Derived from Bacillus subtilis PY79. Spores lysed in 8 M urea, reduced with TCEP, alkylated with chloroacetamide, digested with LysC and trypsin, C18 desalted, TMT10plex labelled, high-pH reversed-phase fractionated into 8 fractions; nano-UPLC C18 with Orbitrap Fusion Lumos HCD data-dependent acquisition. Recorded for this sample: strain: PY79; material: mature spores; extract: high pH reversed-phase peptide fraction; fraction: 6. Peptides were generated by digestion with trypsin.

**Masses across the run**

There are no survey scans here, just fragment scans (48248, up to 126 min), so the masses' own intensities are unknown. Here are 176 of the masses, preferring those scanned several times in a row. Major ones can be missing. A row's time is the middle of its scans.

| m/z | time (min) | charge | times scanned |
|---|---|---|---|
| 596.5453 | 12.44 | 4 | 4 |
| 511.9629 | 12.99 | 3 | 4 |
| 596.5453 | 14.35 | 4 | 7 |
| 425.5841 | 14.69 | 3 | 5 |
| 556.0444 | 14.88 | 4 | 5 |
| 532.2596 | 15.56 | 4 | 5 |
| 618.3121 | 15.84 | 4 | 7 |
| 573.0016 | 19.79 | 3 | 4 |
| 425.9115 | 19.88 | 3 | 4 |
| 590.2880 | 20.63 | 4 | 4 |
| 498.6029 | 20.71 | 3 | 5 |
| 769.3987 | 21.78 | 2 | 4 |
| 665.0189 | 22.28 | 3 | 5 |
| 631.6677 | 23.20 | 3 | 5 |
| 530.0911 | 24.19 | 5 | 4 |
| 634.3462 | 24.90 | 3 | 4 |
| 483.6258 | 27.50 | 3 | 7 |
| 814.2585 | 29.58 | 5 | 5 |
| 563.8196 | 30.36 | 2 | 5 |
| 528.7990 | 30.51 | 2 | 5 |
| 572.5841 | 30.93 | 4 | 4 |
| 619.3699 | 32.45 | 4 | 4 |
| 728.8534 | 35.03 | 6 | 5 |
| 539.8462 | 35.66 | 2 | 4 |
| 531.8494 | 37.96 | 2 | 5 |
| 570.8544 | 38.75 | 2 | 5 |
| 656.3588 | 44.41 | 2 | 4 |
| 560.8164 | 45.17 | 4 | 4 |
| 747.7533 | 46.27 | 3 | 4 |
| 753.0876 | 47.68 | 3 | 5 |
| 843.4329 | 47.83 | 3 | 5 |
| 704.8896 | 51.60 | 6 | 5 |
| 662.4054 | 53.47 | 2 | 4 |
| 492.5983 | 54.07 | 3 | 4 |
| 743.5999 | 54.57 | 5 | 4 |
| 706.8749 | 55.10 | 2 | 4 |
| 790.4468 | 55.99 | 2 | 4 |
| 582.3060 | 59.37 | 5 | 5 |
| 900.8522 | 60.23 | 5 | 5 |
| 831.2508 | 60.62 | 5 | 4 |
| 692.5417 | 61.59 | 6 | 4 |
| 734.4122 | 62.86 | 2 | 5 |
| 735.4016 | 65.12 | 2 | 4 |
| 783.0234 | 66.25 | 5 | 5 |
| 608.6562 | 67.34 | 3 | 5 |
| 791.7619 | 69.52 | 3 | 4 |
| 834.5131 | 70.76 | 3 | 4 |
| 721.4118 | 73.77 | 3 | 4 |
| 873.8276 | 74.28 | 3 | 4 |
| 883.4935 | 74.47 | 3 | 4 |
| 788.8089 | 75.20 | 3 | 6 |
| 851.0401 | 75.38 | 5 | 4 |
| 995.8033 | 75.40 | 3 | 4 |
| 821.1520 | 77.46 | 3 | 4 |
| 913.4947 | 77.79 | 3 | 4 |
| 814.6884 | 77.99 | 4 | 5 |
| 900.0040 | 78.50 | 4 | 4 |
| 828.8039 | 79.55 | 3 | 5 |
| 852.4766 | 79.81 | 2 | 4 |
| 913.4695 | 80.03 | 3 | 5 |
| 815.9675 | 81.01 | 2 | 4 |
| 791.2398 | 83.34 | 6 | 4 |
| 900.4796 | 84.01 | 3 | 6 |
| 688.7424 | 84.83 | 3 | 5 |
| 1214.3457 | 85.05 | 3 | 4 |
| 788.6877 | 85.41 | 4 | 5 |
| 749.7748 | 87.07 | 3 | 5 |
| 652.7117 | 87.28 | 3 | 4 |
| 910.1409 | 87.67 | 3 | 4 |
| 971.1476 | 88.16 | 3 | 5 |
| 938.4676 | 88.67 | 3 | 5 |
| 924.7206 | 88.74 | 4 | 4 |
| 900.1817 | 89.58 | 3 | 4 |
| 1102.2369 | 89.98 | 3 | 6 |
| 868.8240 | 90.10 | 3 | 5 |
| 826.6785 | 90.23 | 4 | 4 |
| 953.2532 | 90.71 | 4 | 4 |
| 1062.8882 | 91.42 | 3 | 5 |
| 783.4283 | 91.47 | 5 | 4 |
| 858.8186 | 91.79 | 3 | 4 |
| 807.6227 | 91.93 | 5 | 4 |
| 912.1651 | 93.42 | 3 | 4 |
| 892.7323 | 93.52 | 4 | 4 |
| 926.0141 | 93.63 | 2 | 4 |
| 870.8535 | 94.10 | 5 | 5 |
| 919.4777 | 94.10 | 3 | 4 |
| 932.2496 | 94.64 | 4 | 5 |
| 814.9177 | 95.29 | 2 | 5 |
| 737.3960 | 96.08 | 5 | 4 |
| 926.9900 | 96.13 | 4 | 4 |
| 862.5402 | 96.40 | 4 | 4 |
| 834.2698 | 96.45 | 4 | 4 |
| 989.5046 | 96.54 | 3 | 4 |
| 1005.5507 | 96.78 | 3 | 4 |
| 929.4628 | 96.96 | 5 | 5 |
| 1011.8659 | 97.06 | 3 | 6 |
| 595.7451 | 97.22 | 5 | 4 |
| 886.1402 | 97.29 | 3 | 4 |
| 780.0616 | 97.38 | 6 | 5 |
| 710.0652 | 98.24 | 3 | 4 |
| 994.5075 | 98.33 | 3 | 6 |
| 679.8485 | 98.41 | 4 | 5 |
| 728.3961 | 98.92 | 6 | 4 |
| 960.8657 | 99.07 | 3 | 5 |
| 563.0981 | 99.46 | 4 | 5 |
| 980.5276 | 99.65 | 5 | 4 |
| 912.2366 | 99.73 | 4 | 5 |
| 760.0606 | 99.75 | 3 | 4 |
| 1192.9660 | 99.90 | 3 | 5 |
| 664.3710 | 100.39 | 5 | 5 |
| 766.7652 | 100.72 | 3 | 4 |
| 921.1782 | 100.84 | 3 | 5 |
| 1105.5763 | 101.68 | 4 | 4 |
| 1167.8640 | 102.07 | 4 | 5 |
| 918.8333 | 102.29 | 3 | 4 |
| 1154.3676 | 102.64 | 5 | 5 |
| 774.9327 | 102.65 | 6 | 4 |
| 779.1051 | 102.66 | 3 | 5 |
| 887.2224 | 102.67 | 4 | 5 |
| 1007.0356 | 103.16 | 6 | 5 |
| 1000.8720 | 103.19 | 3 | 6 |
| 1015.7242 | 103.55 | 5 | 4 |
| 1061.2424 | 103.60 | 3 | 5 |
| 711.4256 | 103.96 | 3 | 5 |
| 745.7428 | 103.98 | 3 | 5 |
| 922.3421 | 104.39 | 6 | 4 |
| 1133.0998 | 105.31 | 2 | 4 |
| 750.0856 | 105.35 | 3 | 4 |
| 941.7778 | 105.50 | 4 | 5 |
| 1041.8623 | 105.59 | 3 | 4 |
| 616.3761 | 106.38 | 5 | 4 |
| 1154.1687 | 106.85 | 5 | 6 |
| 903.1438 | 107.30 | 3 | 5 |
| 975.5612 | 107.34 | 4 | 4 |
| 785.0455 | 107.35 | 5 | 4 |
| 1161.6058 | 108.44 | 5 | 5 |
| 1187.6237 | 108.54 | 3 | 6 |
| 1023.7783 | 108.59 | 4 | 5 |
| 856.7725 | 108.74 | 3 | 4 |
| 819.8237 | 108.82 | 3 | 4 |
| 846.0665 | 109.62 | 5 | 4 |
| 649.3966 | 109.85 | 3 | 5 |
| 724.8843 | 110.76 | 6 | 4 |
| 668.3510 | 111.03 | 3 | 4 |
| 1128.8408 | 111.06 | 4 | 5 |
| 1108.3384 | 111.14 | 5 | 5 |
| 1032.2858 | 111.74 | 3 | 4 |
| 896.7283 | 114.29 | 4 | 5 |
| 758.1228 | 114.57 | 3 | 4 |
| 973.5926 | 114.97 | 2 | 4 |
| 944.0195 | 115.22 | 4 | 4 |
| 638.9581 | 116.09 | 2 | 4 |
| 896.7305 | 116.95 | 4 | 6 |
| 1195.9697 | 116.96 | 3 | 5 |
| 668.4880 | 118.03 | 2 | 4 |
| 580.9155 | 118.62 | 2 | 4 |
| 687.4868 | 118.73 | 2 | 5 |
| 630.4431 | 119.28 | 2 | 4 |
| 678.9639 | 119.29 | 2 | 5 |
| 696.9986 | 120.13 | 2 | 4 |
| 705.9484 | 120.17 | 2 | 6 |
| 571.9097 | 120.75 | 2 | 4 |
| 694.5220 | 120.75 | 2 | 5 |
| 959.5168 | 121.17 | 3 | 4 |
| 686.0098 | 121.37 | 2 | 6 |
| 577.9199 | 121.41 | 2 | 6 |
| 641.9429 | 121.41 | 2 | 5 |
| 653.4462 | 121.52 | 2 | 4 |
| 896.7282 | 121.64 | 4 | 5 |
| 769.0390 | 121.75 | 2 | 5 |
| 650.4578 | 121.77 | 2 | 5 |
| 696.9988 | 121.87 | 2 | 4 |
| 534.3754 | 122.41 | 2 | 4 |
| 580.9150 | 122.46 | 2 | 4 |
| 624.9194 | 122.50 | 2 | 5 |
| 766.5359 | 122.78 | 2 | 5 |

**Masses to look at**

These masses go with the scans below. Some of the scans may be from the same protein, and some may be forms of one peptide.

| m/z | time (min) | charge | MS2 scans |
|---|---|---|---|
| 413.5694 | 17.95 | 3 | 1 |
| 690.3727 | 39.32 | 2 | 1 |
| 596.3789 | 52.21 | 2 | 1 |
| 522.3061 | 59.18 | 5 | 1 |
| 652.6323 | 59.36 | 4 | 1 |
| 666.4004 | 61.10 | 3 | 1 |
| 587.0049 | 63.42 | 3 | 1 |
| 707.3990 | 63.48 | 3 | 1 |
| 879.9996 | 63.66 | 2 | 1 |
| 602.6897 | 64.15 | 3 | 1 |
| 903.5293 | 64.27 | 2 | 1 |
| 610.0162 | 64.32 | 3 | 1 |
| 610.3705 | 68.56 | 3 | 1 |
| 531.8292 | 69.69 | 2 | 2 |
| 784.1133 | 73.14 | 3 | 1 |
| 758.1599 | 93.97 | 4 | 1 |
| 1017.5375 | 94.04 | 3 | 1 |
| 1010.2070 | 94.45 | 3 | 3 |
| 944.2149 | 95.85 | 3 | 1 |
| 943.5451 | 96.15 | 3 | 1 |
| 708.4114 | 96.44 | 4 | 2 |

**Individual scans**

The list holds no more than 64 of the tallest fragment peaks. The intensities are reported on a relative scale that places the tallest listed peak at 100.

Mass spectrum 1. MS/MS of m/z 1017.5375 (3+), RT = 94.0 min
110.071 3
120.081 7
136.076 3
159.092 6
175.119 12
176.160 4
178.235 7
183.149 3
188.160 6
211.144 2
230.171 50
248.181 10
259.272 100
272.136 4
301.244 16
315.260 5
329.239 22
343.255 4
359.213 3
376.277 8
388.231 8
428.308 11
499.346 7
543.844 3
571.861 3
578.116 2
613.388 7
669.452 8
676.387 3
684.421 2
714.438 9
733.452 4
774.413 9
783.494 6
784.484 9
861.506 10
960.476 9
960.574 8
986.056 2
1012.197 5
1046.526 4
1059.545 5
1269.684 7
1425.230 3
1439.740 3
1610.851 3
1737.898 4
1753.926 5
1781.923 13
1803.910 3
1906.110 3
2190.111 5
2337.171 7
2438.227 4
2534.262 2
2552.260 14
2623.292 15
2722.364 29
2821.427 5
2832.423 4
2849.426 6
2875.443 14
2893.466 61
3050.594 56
Peak labels: -
First choice: not identified

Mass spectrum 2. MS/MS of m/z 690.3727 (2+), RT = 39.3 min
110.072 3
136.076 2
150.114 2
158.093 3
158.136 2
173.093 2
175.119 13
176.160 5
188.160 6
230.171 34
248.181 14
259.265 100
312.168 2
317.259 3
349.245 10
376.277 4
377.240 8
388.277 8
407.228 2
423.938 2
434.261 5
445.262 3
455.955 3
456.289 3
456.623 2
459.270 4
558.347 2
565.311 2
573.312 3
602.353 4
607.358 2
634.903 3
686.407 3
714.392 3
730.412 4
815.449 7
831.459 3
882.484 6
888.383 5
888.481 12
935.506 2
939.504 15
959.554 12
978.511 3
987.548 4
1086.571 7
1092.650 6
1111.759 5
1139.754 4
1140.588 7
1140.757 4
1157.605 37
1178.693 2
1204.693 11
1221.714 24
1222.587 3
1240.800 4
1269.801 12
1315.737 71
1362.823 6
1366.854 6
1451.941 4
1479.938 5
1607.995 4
Peak labels: 175.119 is y1 +R, 565.311 is y4 +YVQ, 935.506 is y7 +LQE, 445.262 is b2 +[TMT6plex]-SQ, 558.347 is b3 +L, 686.407 is b4 +Q, 815.449 is b5 +E, 978.511 is b6 +Y, 158.093 is y1-NH3, 136.076 is immonium Y, 230.171 is intact tag
First choice: [TMT6plex]-SQLQEYVQR
Certainty: fairly confident, 90%

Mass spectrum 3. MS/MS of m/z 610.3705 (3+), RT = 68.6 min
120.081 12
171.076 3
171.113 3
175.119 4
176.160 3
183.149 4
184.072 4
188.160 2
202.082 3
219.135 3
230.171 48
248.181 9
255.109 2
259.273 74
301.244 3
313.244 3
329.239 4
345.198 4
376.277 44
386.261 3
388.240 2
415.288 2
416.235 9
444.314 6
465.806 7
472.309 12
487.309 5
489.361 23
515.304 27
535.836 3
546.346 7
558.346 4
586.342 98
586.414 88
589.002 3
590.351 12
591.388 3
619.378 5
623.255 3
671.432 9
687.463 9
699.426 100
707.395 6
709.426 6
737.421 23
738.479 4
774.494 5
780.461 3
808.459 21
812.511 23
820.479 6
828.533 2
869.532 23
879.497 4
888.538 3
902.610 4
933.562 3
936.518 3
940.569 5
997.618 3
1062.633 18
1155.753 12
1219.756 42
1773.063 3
Peak labels: 376.277 is y1 +K[TMT6plex], 489.361 is y2 +L, 586.414 is y3 +P, 687.463 is y4 +T, 774.494 is y5 +S, 888.538 is y6 +N, 345.198 is b1 +[TMT6plex]-D, 416.235 is b2 +A, 515.304 is b3 +V, 586.342 is b4 +A, 699.426 is b5 +I, 812.511 is b6 +I, 869.532 is b7 +G, 940.569 is b8 +A, 388.240 is a2, 487.309 is a3, 558.346 is a4, 671.432 is a5, 171.113 is int(AV), 184.072 is int(NS-H2O), 202.082 is int(NS), 230.171 is intact tag
First choice: [TMT6plex]-DAVAIIGANSTPLK[TMT6plex] via the M+1 peak
Certainty: confident, 99%

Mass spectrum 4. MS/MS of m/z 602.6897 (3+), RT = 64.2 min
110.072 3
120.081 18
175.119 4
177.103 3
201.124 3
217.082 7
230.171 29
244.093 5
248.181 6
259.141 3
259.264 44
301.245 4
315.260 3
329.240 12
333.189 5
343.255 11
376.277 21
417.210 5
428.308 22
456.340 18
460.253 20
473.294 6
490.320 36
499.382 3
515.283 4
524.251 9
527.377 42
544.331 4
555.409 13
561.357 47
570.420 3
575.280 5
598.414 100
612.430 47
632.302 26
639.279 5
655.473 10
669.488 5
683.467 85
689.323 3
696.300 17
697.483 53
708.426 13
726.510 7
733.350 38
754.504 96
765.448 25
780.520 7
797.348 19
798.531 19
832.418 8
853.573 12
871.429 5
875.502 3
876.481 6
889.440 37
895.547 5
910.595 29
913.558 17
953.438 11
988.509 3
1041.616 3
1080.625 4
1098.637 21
Peak labels: 376.277 is y1 +K[TMT6plex], 490.320 is y2 +N, 561.357 is y3 +A, 708.426 is y4 +F, 765.448 is y5 +G, 329.240 is b1 +[TMT6plex]-V, 428.308 is b2 +V, 527.377 is b3 +V, 598.414 is b4 +A, 697.483 is b5 +V, 798.531 is b6 +T, 913.558 is b7 +D, 1041.616 is b8 +Q, 1098.637 is b9 +G, 473.294 is y2-NH3, 544.331 is y3-NH3, 876.481 is y6-NH3, 780.520 is b6-H2O, 895.547 is b7-H2O, 1080.625 is b9-H2O, 301.245 is a1, 499.382 is a3, 570.420 is a4, 669.488 is a5, 201.124 is int(VT), 217.082 is int(TD), 244.093 is int(DQ), 120.081 is immonium F, 230.171 is intact tag
First choice: [TMT6plex]-VVVAVTDQGFANK[TMT6plex]
Certainty: confident, 99%

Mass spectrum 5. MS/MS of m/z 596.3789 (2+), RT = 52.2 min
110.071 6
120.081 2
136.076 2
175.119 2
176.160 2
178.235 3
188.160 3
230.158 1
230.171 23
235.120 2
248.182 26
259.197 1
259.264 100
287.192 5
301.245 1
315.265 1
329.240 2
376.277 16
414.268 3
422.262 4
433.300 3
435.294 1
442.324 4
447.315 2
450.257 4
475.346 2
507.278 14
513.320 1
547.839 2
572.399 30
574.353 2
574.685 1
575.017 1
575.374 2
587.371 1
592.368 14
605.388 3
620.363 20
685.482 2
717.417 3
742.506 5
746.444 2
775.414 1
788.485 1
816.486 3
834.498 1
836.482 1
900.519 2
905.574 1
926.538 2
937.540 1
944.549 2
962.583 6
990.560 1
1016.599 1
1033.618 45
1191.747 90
Peak labels: 376.277 is y1 +K[TMT6plex], 475.346 is y2 +V, 572.399 is y3 +P, 685.482 is y4 +L, 742.506 is y5 +G, 905.574 is y6 +Y, 287.192 is b1 +[TMT6plex]-G, 450.257 is b2 +Y, 507.278 is b3 +G, 620.363 is b4 +L, 717.417 is b5 +P, 816.486 is b6 +V, 259.197 is a1, 422.262 is a2, 592.368 is a4, 788.485 is a6, 587.371 is precursor-H2O 2+, 1191.747 is precursor, 136.076 is immonium Y, 230.171 is intact tag
First choice: [TMT6plex]-GYGLPVK[TMT6plex]
Certainty: confident, 99%

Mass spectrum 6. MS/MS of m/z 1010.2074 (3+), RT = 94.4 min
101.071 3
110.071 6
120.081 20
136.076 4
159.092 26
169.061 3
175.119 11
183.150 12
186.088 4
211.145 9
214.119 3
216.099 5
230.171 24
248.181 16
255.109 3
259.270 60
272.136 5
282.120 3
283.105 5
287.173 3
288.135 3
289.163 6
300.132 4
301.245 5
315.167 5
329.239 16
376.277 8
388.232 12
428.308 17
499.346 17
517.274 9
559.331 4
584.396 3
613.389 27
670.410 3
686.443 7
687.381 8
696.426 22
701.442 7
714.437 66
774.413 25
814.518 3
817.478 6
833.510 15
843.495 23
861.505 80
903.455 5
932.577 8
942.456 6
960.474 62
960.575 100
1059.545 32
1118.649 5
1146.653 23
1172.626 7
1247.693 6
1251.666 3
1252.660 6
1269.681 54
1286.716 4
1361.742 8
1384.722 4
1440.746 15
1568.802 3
Peak labels: 175.119 is y1 +R, 289.163 is y2 +N, 388.232 is y3 +V, 517.274 is y4 +E, 687.381 is y6 +GL, 774.413 is y7 +S, 903.455 is y8 +E, 960.474 is y9 +G, 1059.545 is y10 +V, 1172.626 is y11 +L, 1269.681 is y12 +P, 1440.746 is y14 +GN, 1568.802 is y15 +Q, 329.239 is b1 +[TMT6plex]-V, 428.308 is b2 +V, 499.346 is b3 +A, 613.389 is b4 +N, 714.437 is b5 +T, 861.505 is b6 +F, 960.575 is b7 +V, 1146.653 is b8 +W, 1247.693 is b9 +T, 1361.742 is b11 +GG, 272.136 is y2-NH3, 1251.666 is y12-H2O, 1252.660 is y12-NH3, 696.426 is b5-H2O, 843.495 is b6-H2O, 1286.716 is b10-H2O, 301.245 is a1, 686.443 is a5, 833.510 is a6, 932.577 is a7, 183.150 is int(PL-CO), 186.088 is int(AN), 211.145 is int(PL), 214.119 is int(VN), 216.099 is int(NT), 288.135 is int(WT), 300.132 is int(QGN), 315.167 is int(TGGV), 101.071 is immonium Q, 120.081 is immonium F, 159.092 is immonium W, 230.171 is intact tag
First choice: [TMT6plex]-VVANTFVWTGGVQGNPLVGESGLEVNR
Certainty: confident, 99%

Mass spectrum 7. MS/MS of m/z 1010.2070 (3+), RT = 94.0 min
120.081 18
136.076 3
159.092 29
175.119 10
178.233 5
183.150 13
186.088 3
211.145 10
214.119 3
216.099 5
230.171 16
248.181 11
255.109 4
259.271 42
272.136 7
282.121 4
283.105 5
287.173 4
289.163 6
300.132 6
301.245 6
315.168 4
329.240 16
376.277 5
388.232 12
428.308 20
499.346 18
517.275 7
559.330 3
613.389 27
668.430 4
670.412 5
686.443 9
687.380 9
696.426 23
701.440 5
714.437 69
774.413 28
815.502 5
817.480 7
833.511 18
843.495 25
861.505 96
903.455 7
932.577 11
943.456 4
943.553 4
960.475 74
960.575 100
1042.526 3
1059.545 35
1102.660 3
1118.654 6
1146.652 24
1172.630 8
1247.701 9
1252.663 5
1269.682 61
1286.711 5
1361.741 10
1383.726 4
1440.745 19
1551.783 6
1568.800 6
The same precursor as scan 6 and at about the same time. Recurring here: scan 6's y7, y8, y9, y10, y11, y12, y14 and y15.
Peak labels: 175.119 is y1 +R, 289.163 is y2 +N, 388.232 is y3 +V, 517.275 is y4 +E, 687.380 is y6 +GL, 774.413 is y7 +S, 903.455 is y8 +E, 960.475 is y9 +G, 1059.545 is y10 +V, 1172.630 is y11 +L, 1269.682 is y12 +P, 1383.726 is y13 +N, 1440.745 is y14 +G, 1568.800 is y15 +Q, 329.240 is b1 +[TMT6plex]-V, 428.308 is b2 +V, 499.346 is b3 +A, 613.389 is b4 +N, 714.437 is b5 +T, 861.505 is b6 +F, 960.575 is b7 +V, 1146.652 is b8 +W, 1247.701 is b9 +T, 1361.741 is b11 +GG, 272.136 is y2-NH3, 943.456 is y9-NH3, 1042.526 is y10-NH3, 1252.663 is y12-NH3, 1551.783 is y15-NH3, 696.426 is b5-H2O, 843.495 is b6-H2O, 943.553 is b7-NH3, 1286.711 is b10-H2O, 301.245 is a1, 686.443 is a5, 833.511 is a6, 932.577 is a7, 1118.654 is a8, 183.150 is int(PL-CO), 186.088 is int(AN), 211.145 is int(PL), 214.119 is int(VN), 216.099 is int(NT), 300.132 is int(QGN), 315.168 is int(TGGV), 120.081 is immonium F, 159.092 is immonium W, 230.171 is intact tag
First choice: [TMT6plex]-VVANTFVWTGGVQGNPLVGESGLEVNR
Certainty: confident, 99%

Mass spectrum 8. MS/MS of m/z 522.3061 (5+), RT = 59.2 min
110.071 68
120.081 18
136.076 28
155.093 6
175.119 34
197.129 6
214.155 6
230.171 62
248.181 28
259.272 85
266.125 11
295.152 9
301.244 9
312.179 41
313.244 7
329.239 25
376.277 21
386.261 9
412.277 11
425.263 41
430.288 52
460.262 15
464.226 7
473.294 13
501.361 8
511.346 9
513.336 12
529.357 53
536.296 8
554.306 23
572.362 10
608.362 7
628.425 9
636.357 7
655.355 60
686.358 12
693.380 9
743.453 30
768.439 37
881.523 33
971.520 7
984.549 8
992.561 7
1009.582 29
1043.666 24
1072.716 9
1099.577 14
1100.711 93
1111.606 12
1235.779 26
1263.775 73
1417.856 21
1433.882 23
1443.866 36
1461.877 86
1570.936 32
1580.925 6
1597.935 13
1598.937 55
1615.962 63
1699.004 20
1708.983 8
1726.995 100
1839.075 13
Peak labels: 175.119 is y1 +R, 312.179 is y2 +H, 425.263 is y3 +L, 554.306 is y4 +E, 655.355 is y5 +T, 768.439 is y6 +I, 881.523 is y7 +I, 1009.582 is y8 +Q, 329.239 is b1 +[TMT6plex]-V, 430.288 is b2 +T, 529.357 is b3 +V, 628.425 is b4 +V, 743.453 is b5 +N[Deamidated], 1100.711 is b6 +K[TMT6plex], 1263.775 is b7 +Y, 1461.877 is b9 +PT, 1598.937 is b10 +H, 1726.995 is b11 +Q, 295.152 is y2-NH3, 536.296 is y4-H2O, 992.561 is y8-NH3, 412.277 is b2-H2O, 511.346 is b3-H2O, 1443.866 is b9-H2O, 1580.925 is b10-H2O, 1708.983 is b11-H2O, 301.244 is a1, 501.361 is a3, 1072.716 is a6, 1235.779 is a7, 1433.882 is a9, 1570.936 is a10, 1699.004 is a11, 266.125 is int(HQ), 464.226 is int(PTHQ), 473.294 is int(N[Deamidated]K[TMT6plex]), 572.362 is int(VN[Deamidated]K[TMT6plex]), 636.357 is int(N[Deamidated]K[TMT6plex]Y), 110.071 is immonium H, 136.076 is immonium Y, 230.171 is intact tag
First choice: [TMT6plex]-VTVVN[Deamidated]K[TMT6plex]YPTHQIITELHR
Certainty: confident, 99%

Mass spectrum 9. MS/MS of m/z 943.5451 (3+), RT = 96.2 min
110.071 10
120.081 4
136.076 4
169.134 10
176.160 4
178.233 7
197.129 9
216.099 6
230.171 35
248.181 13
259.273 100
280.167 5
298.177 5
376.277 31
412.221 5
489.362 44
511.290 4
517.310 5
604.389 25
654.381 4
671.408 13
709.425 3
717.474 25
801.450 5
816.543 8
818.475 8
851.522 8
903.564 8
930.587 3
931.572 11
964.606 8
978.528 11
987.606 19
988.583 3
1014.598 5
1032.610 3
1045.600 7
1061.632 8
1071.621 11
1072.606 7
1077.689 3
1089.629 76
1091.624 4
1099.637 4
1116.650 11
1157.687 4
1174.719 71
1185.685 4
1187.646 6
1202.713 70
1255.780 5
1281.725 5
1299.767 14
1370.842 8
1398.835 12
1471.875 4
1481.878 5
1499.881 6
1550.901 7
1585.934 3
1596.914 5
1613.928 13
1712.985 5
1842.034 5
Peak labels: 376.277 is y1 +K[TMT6plex], 489.362 is y2 +L, 604.389 is y3 +D, 717.474 is y4 +I, 816.543 is y5 +V, 930.587 is y6 +N, 987.606 is y7 +G, 1116.650 is y8 +E, 671.408 is b4, 818.475 is b5 +F, 1032.610 is b7 +LT, 1089.629 is b8 +G, 1202.713 is b9 +L, 1299.767 is b10 +P, 1398.835 is b11 +V, 1499.881 is b12 +T, 1613.928 is b13 +N, 1712.985 is b14 +V, 1842.034 is b15 +E, 654.381 is b4-NH3, 801.450 is b5-NH3, 1014.598 is b7-H2O, 1071.621 is b8-H2O, 1072.606 is b8-NH3, 1185.685 is b9-NH3, 1481.878 is b12-H2O, 1596.914 is b13-NH3, 1061.632 is a8, 1174.719 is a9, 1370.842 is a11, 1585.934 is a13, 169.134 is int(PV-CO), 197.129 is int(PV), 216.099 is int(TN), 280.167 is int(PVT-H2O), 298.177 is int(PVT), 412.221 is int(PVTN), 511.290 is int(PVTNV), 120.081 is immonium F, 230.171 is intact tag
First choice: [TMT6plex]-RGVEFLTGLPVTNVEGNVIDLK[TMT6plex]
Certainty: confident, 99%

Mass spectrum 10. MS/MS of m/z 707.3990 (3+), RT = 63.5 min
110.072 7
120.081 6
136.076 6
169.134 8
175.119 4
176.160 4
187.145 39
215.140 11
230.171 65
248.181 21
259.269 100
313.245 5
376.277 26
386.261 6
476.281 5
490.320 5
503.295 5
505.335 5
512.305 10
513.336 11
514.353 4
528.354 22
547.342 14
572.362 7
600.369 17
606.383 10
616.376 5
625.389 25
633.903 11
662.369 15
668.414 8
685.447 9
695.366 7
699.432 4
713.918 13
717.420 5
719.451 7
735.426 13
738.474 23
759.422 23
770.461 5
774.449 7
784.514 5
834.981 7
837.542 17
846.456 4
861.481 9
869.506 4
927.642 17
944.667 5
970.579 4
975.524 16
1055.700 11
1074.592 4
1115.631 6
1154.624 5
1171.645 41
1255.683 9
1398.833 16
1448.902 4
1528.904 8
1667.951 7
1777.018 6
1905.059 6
Peak labels: 175.119 is y1 +R, 503.295 is y5, 616.376 is y6 +L, 717.420 is y7 +T, 774.449 is y8 +G, 861.481 is y9 +S, 975.524 is y10 +N, 1074.592 is y11 +V, 1171.645 is y12 +P, 1528.904 is y13 +K[TMT6plex], 1777.018 is y15 +TF, 215.140 is b2 +TL, 1154.624 is y12-NH3, 187.145 is a2, 606.383 is int(TFK[TMT6plex]), 735.426 is int(ETFK[TMT6plex]), 120.081 is immonium F, 230.171 is intact tag
First choice: TLETFK[TMT6plex]PVNSGTLASLGR
Certainty: confident, 99%
Looks chimeric with: [TMT6plex]-GPQIIVYDASM[Oxidation]VSHK[TMT6plex]/3 at m/z 707.06, with 376.277 is y1, 512.305 is b3, 513.336 is y2, 600.369 is y3, 625.389 is b4, 699.432 is y4, 738.474 is b5, 837.542 is b6, 1115.631 is b8

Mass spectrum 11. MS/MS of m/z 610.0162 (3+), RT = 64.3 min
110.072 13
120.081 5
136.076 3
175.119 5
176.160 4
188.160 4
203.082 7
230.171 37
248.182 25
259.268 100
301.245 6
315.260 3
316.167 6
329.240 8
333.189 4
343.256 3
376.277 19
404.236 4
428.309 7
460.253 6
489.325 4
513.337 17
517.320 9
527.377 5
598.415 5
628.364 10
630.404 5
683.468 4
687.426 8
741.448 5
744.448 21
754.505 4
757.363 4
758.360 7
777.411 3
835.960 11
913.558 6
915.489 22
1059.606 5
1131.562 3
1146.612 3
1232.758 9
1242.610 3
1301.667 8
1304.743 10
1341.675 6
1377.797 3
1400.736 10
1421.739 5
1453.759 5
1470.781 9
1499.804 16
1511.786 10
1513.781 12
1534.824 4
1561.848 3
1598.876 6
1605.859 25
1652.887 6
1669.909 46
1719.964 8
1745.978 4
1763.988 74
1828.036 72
Peak labels: -
First choice: unidentified

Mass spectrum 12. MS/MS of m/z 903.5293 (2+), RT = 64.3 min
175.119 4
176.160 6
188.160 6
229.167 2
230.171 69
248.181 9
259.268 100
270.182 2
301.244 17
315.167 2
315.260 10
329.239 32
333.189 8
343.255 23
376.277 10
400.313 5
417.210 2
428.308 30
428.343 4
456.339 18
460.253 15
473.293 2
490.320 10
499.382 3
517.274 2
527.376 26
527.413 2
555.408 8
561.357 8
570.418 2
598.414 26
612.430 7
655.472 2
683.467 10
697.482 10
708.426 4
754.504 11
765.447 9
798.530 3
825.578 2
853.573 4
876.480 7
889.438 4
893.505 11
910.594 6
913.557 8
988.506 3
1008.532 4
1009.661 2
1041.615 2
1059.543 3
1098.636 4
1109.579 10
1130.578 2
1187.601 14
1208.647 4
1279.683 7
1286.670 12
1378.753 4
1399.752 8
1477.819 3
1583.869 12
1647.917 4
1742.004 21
The same neutral mass as scan 4, in a different charge state and at about the same time. The peaks in common include scan 4's b7, b8, b9, y1, y2, y3, y4 and y5.
Peak labels: 376.277 is y1 +K[TMT6plex], 490.320 is y2 +N, 561.357 is y3 +A, 708.426 is y4 +F, 765.447 is y5 +G, 893.505 is y6 +Q, 1008.532 is y7 +D, 1109.579 is y8 +T, 1208.647 is y9 +V, 1279.683 is y10 +A, 1378.753 is y11 +V, 1477.819 is y12 +V, 329.239 is b1 +[TMT6plex]-V, 428.308 is b2 +V, 527.376 is b3 +V, 598.414 is b4 +A, 697.482 is b5 +V, 798.530 is b6 +T, 913.557 is b7 +D, 1041.615 is b8 +Q, 1098.636 is b9 +G, 473.293 is y2-NH3, 876.480 is y6-NH3, 301.244 is a1, 400.313 is a2, 499.382 is a3, 570.418 is a4, 270.182 is int(VVA), 230.171 is intact tag
First choice: [TMT6plex]-VVVAVTDQGFANK[TMT6plex]
Certainty: confident, 99%

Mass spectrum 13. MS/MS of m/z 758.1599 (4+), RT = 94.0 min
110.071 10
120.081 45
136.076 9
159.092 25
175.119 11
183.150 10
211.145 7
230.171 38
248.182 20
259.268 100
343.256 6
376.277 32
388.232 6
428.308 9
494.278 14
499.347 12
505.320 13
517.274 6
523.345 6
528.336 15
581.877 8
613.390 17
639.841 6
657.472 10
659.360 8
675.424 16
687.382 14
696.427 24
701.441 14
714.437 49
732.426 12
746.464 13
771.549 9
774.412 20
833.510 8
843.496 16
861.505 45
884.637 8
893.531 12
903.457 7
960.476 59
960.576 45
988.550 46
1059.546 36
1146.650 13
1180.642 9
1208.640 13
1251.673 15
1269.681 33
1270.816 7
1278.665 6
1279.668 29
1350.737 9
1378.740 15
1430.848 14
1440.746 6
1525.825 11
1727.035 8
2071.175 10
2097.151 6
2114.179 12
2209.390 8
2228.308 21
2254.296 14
Peak labels: 175.119 is y1 +R, 388.232 is y3 +VN, 517.274 is y4 +E, 687.382 is y6 +GL, 774.412 is y7 +S, 903.457 is y8 +E, 960.476 is y9 +G, 1059.546 is y10 +V, 1269.681 is y12 +PL, 1440.746 is y14 +GN, 428.308 is b2 +[TMT6plex]-VV, 499.347 is b3 +A, 613.390 is b4 +N, 714.437 is b5 +T, 861.505 is b6 +F, 960.576 is b7 +V, 1146.650 is b8 +W, 1251.673 is y12-H2O, 696.427 is b5-H2O, 843.496 is b6-H2O, 833.510 is a6, 183.150 is int(PL-CO), 211.145 is int(PL), 120.081 is immonium F, 159.092 is immonium W, 230.171 is intact tag
First choice: [TMT6plex]-VVANTFVWTGGVQGNPLVGESGLEVNR via the M+1 peak
Certainty: confident, 98%

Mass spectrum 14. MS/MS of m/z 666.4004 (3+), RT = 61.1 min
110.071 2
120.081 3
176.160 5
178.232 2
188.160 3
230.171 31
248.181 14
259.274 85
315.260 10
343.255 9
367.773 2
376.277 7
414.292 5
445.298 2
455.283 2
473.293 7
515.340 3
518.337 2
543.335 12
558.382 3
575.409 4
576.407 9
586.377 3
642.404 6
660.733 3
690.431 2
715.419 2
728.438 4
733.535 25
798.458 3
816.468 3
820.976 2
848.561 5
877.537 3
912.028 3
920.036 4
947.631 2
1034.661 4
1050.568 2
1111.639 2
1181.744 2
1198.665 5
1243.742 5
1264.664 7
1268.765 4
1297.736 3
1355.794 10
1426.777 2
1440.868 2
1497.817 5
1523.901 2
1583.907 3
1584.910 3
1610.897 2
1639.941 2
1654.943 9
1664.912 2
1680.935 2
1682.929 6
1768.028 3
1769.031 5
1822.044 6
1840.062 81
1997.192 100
Peak labels: 376.277 is y1 +K[TMT6plex], 733.535 is y2 +K[TMT6plex], 848.561 is y3 +D, 947.631 is y4 +V, 1034.661 is y5 +S, 1268.765 is y7 +SF, 1355.794 is y8 +S, 1583.907 is y10 +EV, 1654.943 is y11 +A, 343.255 is b1 +[TMT6plex]-I, 414.292 is b2 +A, 543.335 is b3 +E, 642.404 is b4 +V, 816.468 is b6 +SS, 1050.568 is b8 +FS, 1264.664 is b10 +VD, 798.458 is b6-H2O, 315.260 is a1, 515.340 is a3, 660.733 is precursor-NH3 3+, 1997.192 is precursor, 120.081 is immonium F, 230.171 is intact tag, 1584.910 is y10 isotope
First choice: [TMT6plex]-IAEVSSFSVDK[TMT6plex]K[TMT6plex]
Certainty: confident, 99%

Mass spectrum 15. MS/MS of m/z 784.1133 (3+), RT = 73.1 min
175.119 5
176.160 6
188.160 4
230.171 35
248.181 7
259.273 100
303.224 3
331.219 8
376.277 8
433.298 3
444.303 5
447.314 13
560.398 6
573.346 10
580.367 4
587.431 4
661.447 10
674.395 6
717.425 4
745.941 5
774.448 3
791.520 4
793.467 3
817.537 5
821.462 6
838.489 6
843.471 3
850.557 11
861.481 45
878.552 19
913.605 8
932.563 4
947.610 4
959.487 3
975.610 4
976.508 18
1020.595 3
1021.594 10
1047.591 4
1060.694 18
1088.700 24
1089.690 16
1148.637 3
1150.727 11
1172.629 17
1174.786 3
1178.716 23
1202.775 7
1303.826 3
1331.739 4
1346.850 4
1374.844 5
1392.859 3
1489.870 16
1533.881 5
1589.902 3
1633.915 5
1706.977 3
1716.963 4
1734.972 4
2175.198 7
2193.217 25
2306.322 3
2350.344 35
Compared with scan 10, this peptide measures about 230.14 Da heavier. Recurring here: scan 10's y1, y7, y8 and y9.
Peak labels: 175.119 is y1 +R, 717.425 is y7, 774.448 is y8 +G, 861.481 is y9 +S, 976.508 is y10 +N[Deamidated], 1172.629 is y12 +PV, 331.219 is b1 +[TMT6plex]-T, 444.303 is b2 +L, 573.346 is b3 +E, 674.395 is b4 +T, 821.462 is b5 +F, 1178.716 is b6 +K[TMT6plex], 1374.844 is b8 +PV, 1489.870 is b9 +N[Deamidated], 1633.915 is b11 +SG, 1734.972 is b12 +T, 843.471 is y9-H2O, 959.487 is y10-NH3, 1716.963 is b12-H2O, 303.224 is a1, 793.467 is a5, 1150.727 is a6, 1346.850 is a8, 1706.977 is a12, 2350.344 is precursor, 230.171 is intact tag
First choice: [TMT6plex]-TLETFK[TMT6plex]PVN[Deamidated]SGTLASLGR
Certainty: confident, 99%

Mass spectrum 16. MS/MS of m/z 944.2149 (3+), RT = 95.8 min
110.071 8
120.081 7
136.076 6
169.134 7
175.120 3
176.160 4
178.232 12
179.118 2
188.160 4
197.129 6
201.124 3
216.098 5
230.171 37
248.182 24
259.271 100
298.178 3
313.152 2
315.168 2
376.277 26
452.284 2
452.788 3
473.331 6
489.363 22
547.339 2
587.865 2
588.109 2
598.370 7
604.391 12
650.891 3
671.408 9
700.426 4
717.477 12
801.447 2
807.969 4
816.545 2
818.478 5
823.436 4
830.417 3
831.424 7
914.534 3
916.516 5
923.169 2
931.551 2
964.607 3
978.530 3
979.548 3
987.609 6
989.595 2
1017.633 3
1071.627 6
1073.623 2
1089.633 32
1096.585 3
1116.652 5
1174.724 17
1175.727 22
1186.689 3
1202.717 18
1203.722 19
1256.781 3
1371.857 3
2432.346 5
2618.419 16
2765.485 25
Peak labels: 376.277 is y1 +K[TMT6plex], 489.363 is y2 +L, 604.391 is y3 +D, 717.477 is y4 +I, 816.545 is y5 +V, 987.609 is y7 +GN, 1116.652 is y8 +E, 671.408 is b4, 818.478 is b5 +F, 1089.633 is b8 +LTG, 1202.717 is b9 +L, 801.447 is b5-NH3, 914.534 is b6-NH3, 1071.627 is b8-H2O, 1174.724 is a9, 298.178 is int(PVT), 315.168 is int(VTN), 120.081 is immonium F, 230.171 is intact tag, 1175.727 is a9 isotope, 1203.722 is b9 isotope
First choice: [TMT6plex]-RGVEFLTGLPVTNVEGNVIDLK[TMT6plex] via the M+2 peak
Certainty: leaning, 70%
Close rivals: [TMT6plex]-RGVEFLTGLPVTN[Deamidated]VEGNVIDLK[TMT6plex] via the M+1 peak (doubtful, 25%)
The 1 Da shift has two readings: isotope or deamidation.

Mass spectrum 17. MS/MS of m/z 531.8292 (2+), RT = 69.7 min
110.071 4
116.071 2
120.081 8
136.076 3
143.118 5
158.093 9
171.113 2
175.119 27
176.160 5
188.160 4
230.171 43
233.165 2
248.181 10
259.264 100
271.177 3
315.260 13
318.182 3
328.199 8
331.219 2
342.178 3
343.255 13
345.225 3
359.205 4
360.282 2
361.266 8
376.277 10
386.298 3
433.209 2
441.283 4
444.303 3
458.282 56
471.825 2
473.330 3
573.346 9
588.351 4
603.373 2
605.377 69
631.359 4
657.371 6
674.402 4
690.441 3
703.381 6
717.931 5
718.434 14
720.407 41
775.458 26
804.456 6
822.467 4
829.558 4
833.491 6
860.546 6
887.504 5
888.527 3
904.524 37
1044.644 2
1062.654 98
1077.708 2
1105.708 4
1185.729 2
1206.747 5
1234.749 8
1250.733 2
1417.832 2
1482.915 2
Peak labels: -
First choice: no confident match

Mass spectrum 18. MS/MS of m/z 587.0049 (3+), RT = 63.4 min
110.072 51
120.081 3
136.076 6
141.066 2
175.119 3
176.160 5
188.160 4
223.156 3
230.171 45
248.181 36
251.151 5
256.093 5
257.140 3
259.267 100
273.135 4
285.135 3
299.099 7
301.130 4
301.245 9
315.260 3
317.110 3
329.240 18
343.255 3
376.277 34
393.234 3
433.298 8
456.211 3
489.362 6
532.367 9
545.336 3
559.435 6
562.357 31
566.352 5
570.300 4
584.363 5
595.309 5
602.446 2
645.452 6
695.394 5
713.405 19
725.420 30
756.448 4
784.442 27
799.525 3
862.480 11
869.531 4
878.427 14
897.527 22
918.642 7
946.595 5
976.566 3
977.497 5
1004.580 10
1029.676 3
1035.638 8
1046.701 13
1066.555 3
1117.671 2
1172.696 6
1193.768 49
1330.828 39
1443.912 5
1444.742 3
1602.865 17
Peak labels: 376.277 is y1 +K[TMT6plex], 562.357 is y2 +W, 725.420 is y3 +Y, 862.480 is y4 +H, 329.240 is b1 +[TMT6plex]-V, 584.363 is b4 +PGT, 713.405 is b5 +E, 784.442 is b6 +A, 897.527 is b7 +L, 566.352 is b4-H2O, 695.394 is b5-H2O, 301.245 is a1, 756.448 is a6, 869.531 is a7, 456.211 is int(PGTEA), 110.072 is immonium H, 136.076 is immonium Y, 230.171 is intact tag
First choice: [TMT6plex]-VPGTEALHYWK[TMT6plex]
Certainty: confident, 99%

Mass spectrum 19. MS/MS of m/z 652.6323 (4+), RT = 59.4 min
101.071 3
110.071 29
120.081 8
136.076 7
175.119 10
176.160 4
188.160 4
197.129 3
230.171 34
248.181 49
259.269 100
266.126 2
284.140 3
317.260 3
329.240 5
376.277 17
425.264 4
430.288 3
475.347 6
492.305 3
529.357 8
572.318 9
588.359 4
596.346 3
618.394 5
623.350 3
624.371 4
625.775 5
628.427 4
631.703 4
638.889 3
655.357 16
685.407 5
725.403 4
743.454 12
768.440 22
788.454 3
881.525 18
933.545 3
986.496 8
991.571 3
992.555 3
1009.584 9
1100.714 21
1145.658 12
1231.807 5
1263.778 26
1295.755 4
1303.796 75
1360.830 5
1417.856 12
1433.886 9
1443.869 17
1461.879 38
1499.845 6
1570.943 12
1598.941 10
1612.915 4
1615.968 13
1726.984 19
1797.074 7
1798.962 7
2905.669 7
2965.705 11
The same neutral mass as scan 8, at another charge and at about the same time. Recurring here: scan 8's b10, b11, y1, y3, y5, y6, y7 and y8.
Peak labels: 175.119 is y1 +R, 425.264 is y3 +LH, 655.357 is y5 +TE, 768.440 is y6 +I, 881.525 is y7 +I, 1009.584 is y8 +Q, 329.240 is b1 +[TMT6plex]-V, 430.288 is b2 +T, 529.357 is b3 +V, 628.427 is b4 +V, 743.454 is b5 +N[Deamidated], 1100.714 is b6 +K[TMT6plex], 1263.778 is b7 +Y, 1360.830 is b8 +P, 1461.879 is b9 +T, 1598.941 is b10 +H, 1726.984 is b11 +Q, 685.407 is b14 3+ +IIT, 991.571 is y8-H2O, 992.555 is y8-NH3, 1443.869 is b9-H2O, 1433.886 is a9, 1570.943 is a10, 101.071 is immonium Q, 110.071 is immonium H, 136.076 is immonium Y, 230.171 is intact tag
First choice: [TMT6plex]-VTVVN[Deamidated]K[TMT6plex]YPTHQIITELHR
Certainty: confident, 99%

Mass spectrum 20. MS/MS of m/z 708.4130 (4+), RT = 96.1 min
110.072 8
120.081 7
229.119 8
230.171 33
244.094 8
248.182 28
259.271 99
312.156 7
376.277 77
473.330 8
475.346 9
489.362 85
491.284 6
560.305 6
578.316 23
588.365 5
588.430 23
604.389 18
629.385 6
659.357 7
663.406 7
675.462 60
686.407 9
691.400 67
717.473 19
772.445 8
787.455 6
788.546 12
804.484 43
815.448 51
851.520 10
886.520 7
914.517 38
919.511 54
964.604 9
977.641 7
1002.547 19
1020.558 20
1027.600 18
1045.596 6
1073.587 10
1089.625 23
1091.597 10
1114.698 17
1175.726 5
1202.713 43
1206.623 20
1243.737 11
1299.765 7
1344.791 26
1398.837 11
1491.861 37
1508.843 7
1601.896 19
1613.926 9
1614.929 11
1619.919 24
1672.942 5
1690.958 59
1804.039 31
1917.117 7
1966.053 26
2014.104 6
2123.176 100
Peak labels: 376.277 is y1 +K[TMT6plex], 489.362 is y2 +L, 604.389 is y3 +D, 717.473 is y4 +I, 1089.625 is b8, 1202.713 is b9 +L, 1299.765 is b10 +P, 1398.837 is b11 +V, 1613.926 is b13 +TN, 120.081 is immonium F, 230.171 is intact tag, 1614.929 is b13 isotope
First choice: [TMT6plex]-RGVEFLTGLPVTNVEGNVIDLK[TMT6plex] via the M+2 peak
Certainty: leaning, 80%
Close rivals: [TMT6plex]-RGVEFLTGLPVTNVEGN[Deamidated]VIDLK[TMT6plex] via the M+1 peak (doubtful, 5%); another sequence or form (doubtful, 15%)
The 1 Da shift has two readings: isotope or deamidation.

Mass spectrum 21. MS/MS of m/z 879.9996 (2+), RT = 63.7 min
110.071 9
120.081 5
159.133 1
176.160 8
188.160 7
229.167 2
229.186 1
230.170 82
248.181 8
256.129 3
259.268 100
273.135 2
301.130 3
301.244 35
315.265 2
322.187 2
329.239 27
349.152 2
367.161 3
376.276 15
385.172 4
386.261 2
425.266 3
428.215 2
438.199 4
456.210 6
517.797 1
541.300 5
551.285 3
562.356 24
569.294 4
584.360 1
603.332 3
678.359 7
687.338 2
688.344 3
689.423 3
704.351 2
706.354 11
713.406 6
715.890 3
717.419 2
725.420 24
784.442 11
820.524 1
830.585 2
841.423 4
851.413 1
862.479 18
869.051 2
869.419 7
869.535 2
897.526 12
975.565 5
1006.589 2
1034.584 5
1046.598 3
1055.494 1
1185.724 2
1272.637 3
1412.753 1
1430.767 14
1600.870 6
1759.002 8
The same neutral mass as scan 18, at another charge and at about the same time. The peaks in common include that scan's b4, b5, b6, b7, y1, y2, y3 and y4.
Peak labels: 376.276 is y1 +K[TMT6plex], 562.356 is y2 +W, 725.420 is y3 +Y, 862.479 is y4 +H, 975.565 is y5 +L, 1046.598 is y6 +A, 1430.767 is y10, 715.890 is y10 2+, 329.239 is b1 +[TMT6plex]-V, 584.360 is b4 +PGT, 713.406 is b5 +E, 784.442 is b6 +A, 897.526 is b7 +L, 1034.584 is b8 +H, 517.797 is b8 2+, 1412.753 is y10-H2O, 301.244 is a1, 869.535 is a7, 1006.589 is a8, 1759.002 is precursor, 256.129 is int(PGT), 322.187 is int(ALH), 385.172 is int(PGTE), 456.210 is int(PGTEA), 569.294 is int(PGTEAL), 110.071 is immonium H, 230.170 is intact tag
First choice: [TMT6plex]-VPGTEALHYWK[TMT6plex]
Certainty: confident, 99%

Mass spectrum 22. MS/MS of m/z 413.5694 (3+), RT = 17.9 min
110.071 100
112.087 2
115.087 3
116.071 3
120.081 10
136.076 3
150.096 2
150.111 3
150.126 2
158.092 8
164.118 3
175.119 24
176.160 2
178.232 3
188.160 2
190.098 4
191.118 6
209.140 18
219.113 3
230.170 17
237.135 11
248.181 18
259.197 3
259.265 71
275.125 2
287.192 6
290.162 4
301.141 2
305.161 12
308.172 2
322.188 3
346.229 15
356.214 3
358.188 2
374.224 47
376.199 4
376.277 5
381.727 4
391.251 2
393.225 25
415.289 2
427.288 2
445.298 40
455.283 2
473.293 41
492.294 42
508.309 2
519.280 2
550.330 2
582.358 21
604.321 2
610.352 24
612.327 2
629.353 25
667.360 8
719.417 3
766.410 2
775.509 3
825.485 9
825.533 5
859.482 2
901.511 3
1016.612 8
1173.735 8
Peak labels: 175.119 is y1 +R, 322.188 is y2 +F, 393.225 is y3 +A, 492.294 is y4 +V, 629.353 is y5 +H, 766.410 is y6 +H, 287.192 is b1 +[TMT6plex]-G, 374.224 is b2 +S, 473.293 is b3 +V, 610.352 is b4 +H, 158.092 is y1-NH3, 305.161 is y2-NH3, 376.199 is y3-NH3, 612.327 is y5-NH3, 356.214 is b2-H2O, 455.283 is b3-H2O, 259.197 is a1, 346.229 is a2, 445.298 is a3, 582.358 is a4, 191.118 is int(AF-CO), 209.140 is int(VH-CO), 219.113 is int(AF), 237.135 is int(VH), 275.125 is int(HH), 308.172 is int(HVA), 110.071 is immonium H, 112.087 is immonium R-NH3, 120.081 is immonium F, 230.170 is intact tag
First choice: [TMT6plex]-GSVHHVAFR
Certainty: confident, 99%

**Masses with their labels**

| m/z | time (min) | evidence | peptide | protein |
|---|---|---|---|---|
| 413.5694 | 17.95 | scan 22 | [TMT6plex]-GSVHHVAFR | mhqA |
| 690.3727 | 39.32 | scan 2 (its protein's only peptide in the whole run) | [TMT6plex]-SQLQEYVQR | rnc (rests on one peptide) |
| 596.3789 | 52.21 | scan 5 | [TMT6plex]-GYGLPVK[TMT6plex] | mhqA |
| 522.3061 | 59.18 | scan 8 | [TMT6plex]-VTVVN[Deamidated]K[TMT6plex]YPTHQIITELHR | yjlD |
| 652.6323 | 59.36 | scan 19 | [TMT6plex]-VTVVN[Deamidated]K[TMT6plex]YPTHQIITELHR | yjlD |
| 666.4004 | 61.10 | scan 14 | [TMT6plex]-IAEVSSFSVDK[TMT6plex]K[TMT6plex] | yjlD |
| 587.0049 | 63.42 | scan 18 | [TMT6plex]-VPGTEALHYWK[TMT6plex] | mhqA |
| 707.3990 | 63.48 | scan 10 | TLETFK[TMT6plex]PVNSGTLASLGR | yjlD |
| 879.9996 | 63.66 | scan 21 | [TMT6plex]-VPGTEALHYWK[TMT6plex] | mhqA |
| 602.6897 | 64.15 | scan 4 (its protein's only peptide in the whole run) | [TMT6plex]-VVVAVTDQGFANK[TMT6plex] | rulQ (rests on one peptide) |
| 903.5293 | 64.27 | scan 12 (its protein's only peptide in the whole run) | [TMT6plex]-VVVAVTDQGFANK[TMT6plex] | rulQ (rests on one peptide) |
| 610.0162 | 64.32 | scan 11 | unknown | - |
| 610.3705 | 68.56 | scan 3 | [TMT6plex]-DAVAIIGANSTPLK[TMT6plex] via the M+1 peak | yjlD |
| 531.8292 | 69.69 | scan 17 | unknown | - |
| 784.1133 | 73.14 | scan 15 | [TMT6plex]-TLETFK[TMT6plex]PVN[Deamidated]SGTLASLGR | yjlD |
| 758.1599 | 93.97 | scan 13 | [TMT6plex]-VVANTFVWTGGVQGNPLVGESGLEVNR via the M+1 peak | yjlD |
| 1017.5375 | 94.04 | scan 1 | unknown | - |
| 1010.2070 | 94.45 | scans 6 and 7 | [TMT6plex]-VVANTFVWTGGVQGNPLVGESGLEVNR | yjlD |
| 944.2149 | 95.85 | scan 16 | [TMT6plex]-RGVEFLTGLPVTNVEGNVIDLK[TMT6plex] via the M+2 peak (uncertain) | yjlD |
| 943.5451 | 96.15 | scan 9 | [TMT6plex]-RGVEFLTGLPVTNVEGNVIDLK[TMT6plex] | yjlD |
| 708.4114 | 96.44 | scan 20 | [TMT6plex]-RGVEFLTGLPVTNVEGNVIDLK[TMT6plex] via the M+2 peak (uncertain) | yjlD |

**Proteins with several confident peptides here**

- Scans 3, 6, 7, 8, 9, 10, 13, 14, 15, 16, 19 and 20: 6 peptides of NADH dehydrogenase-like protein YjlD (yjlD, P80861). These scans cover residues 32-49, 77-88, 221-242, 247-273, 333-350 and 352-365 of its 392 residues.
- Scans 5, 18, 21 and 22: 3 peptides of Putative ring-cleaving dioxygenase MhqA (mhqA, O34689). These scans cover residues 84-94, 136-142 and 222-230 of its 316 residues.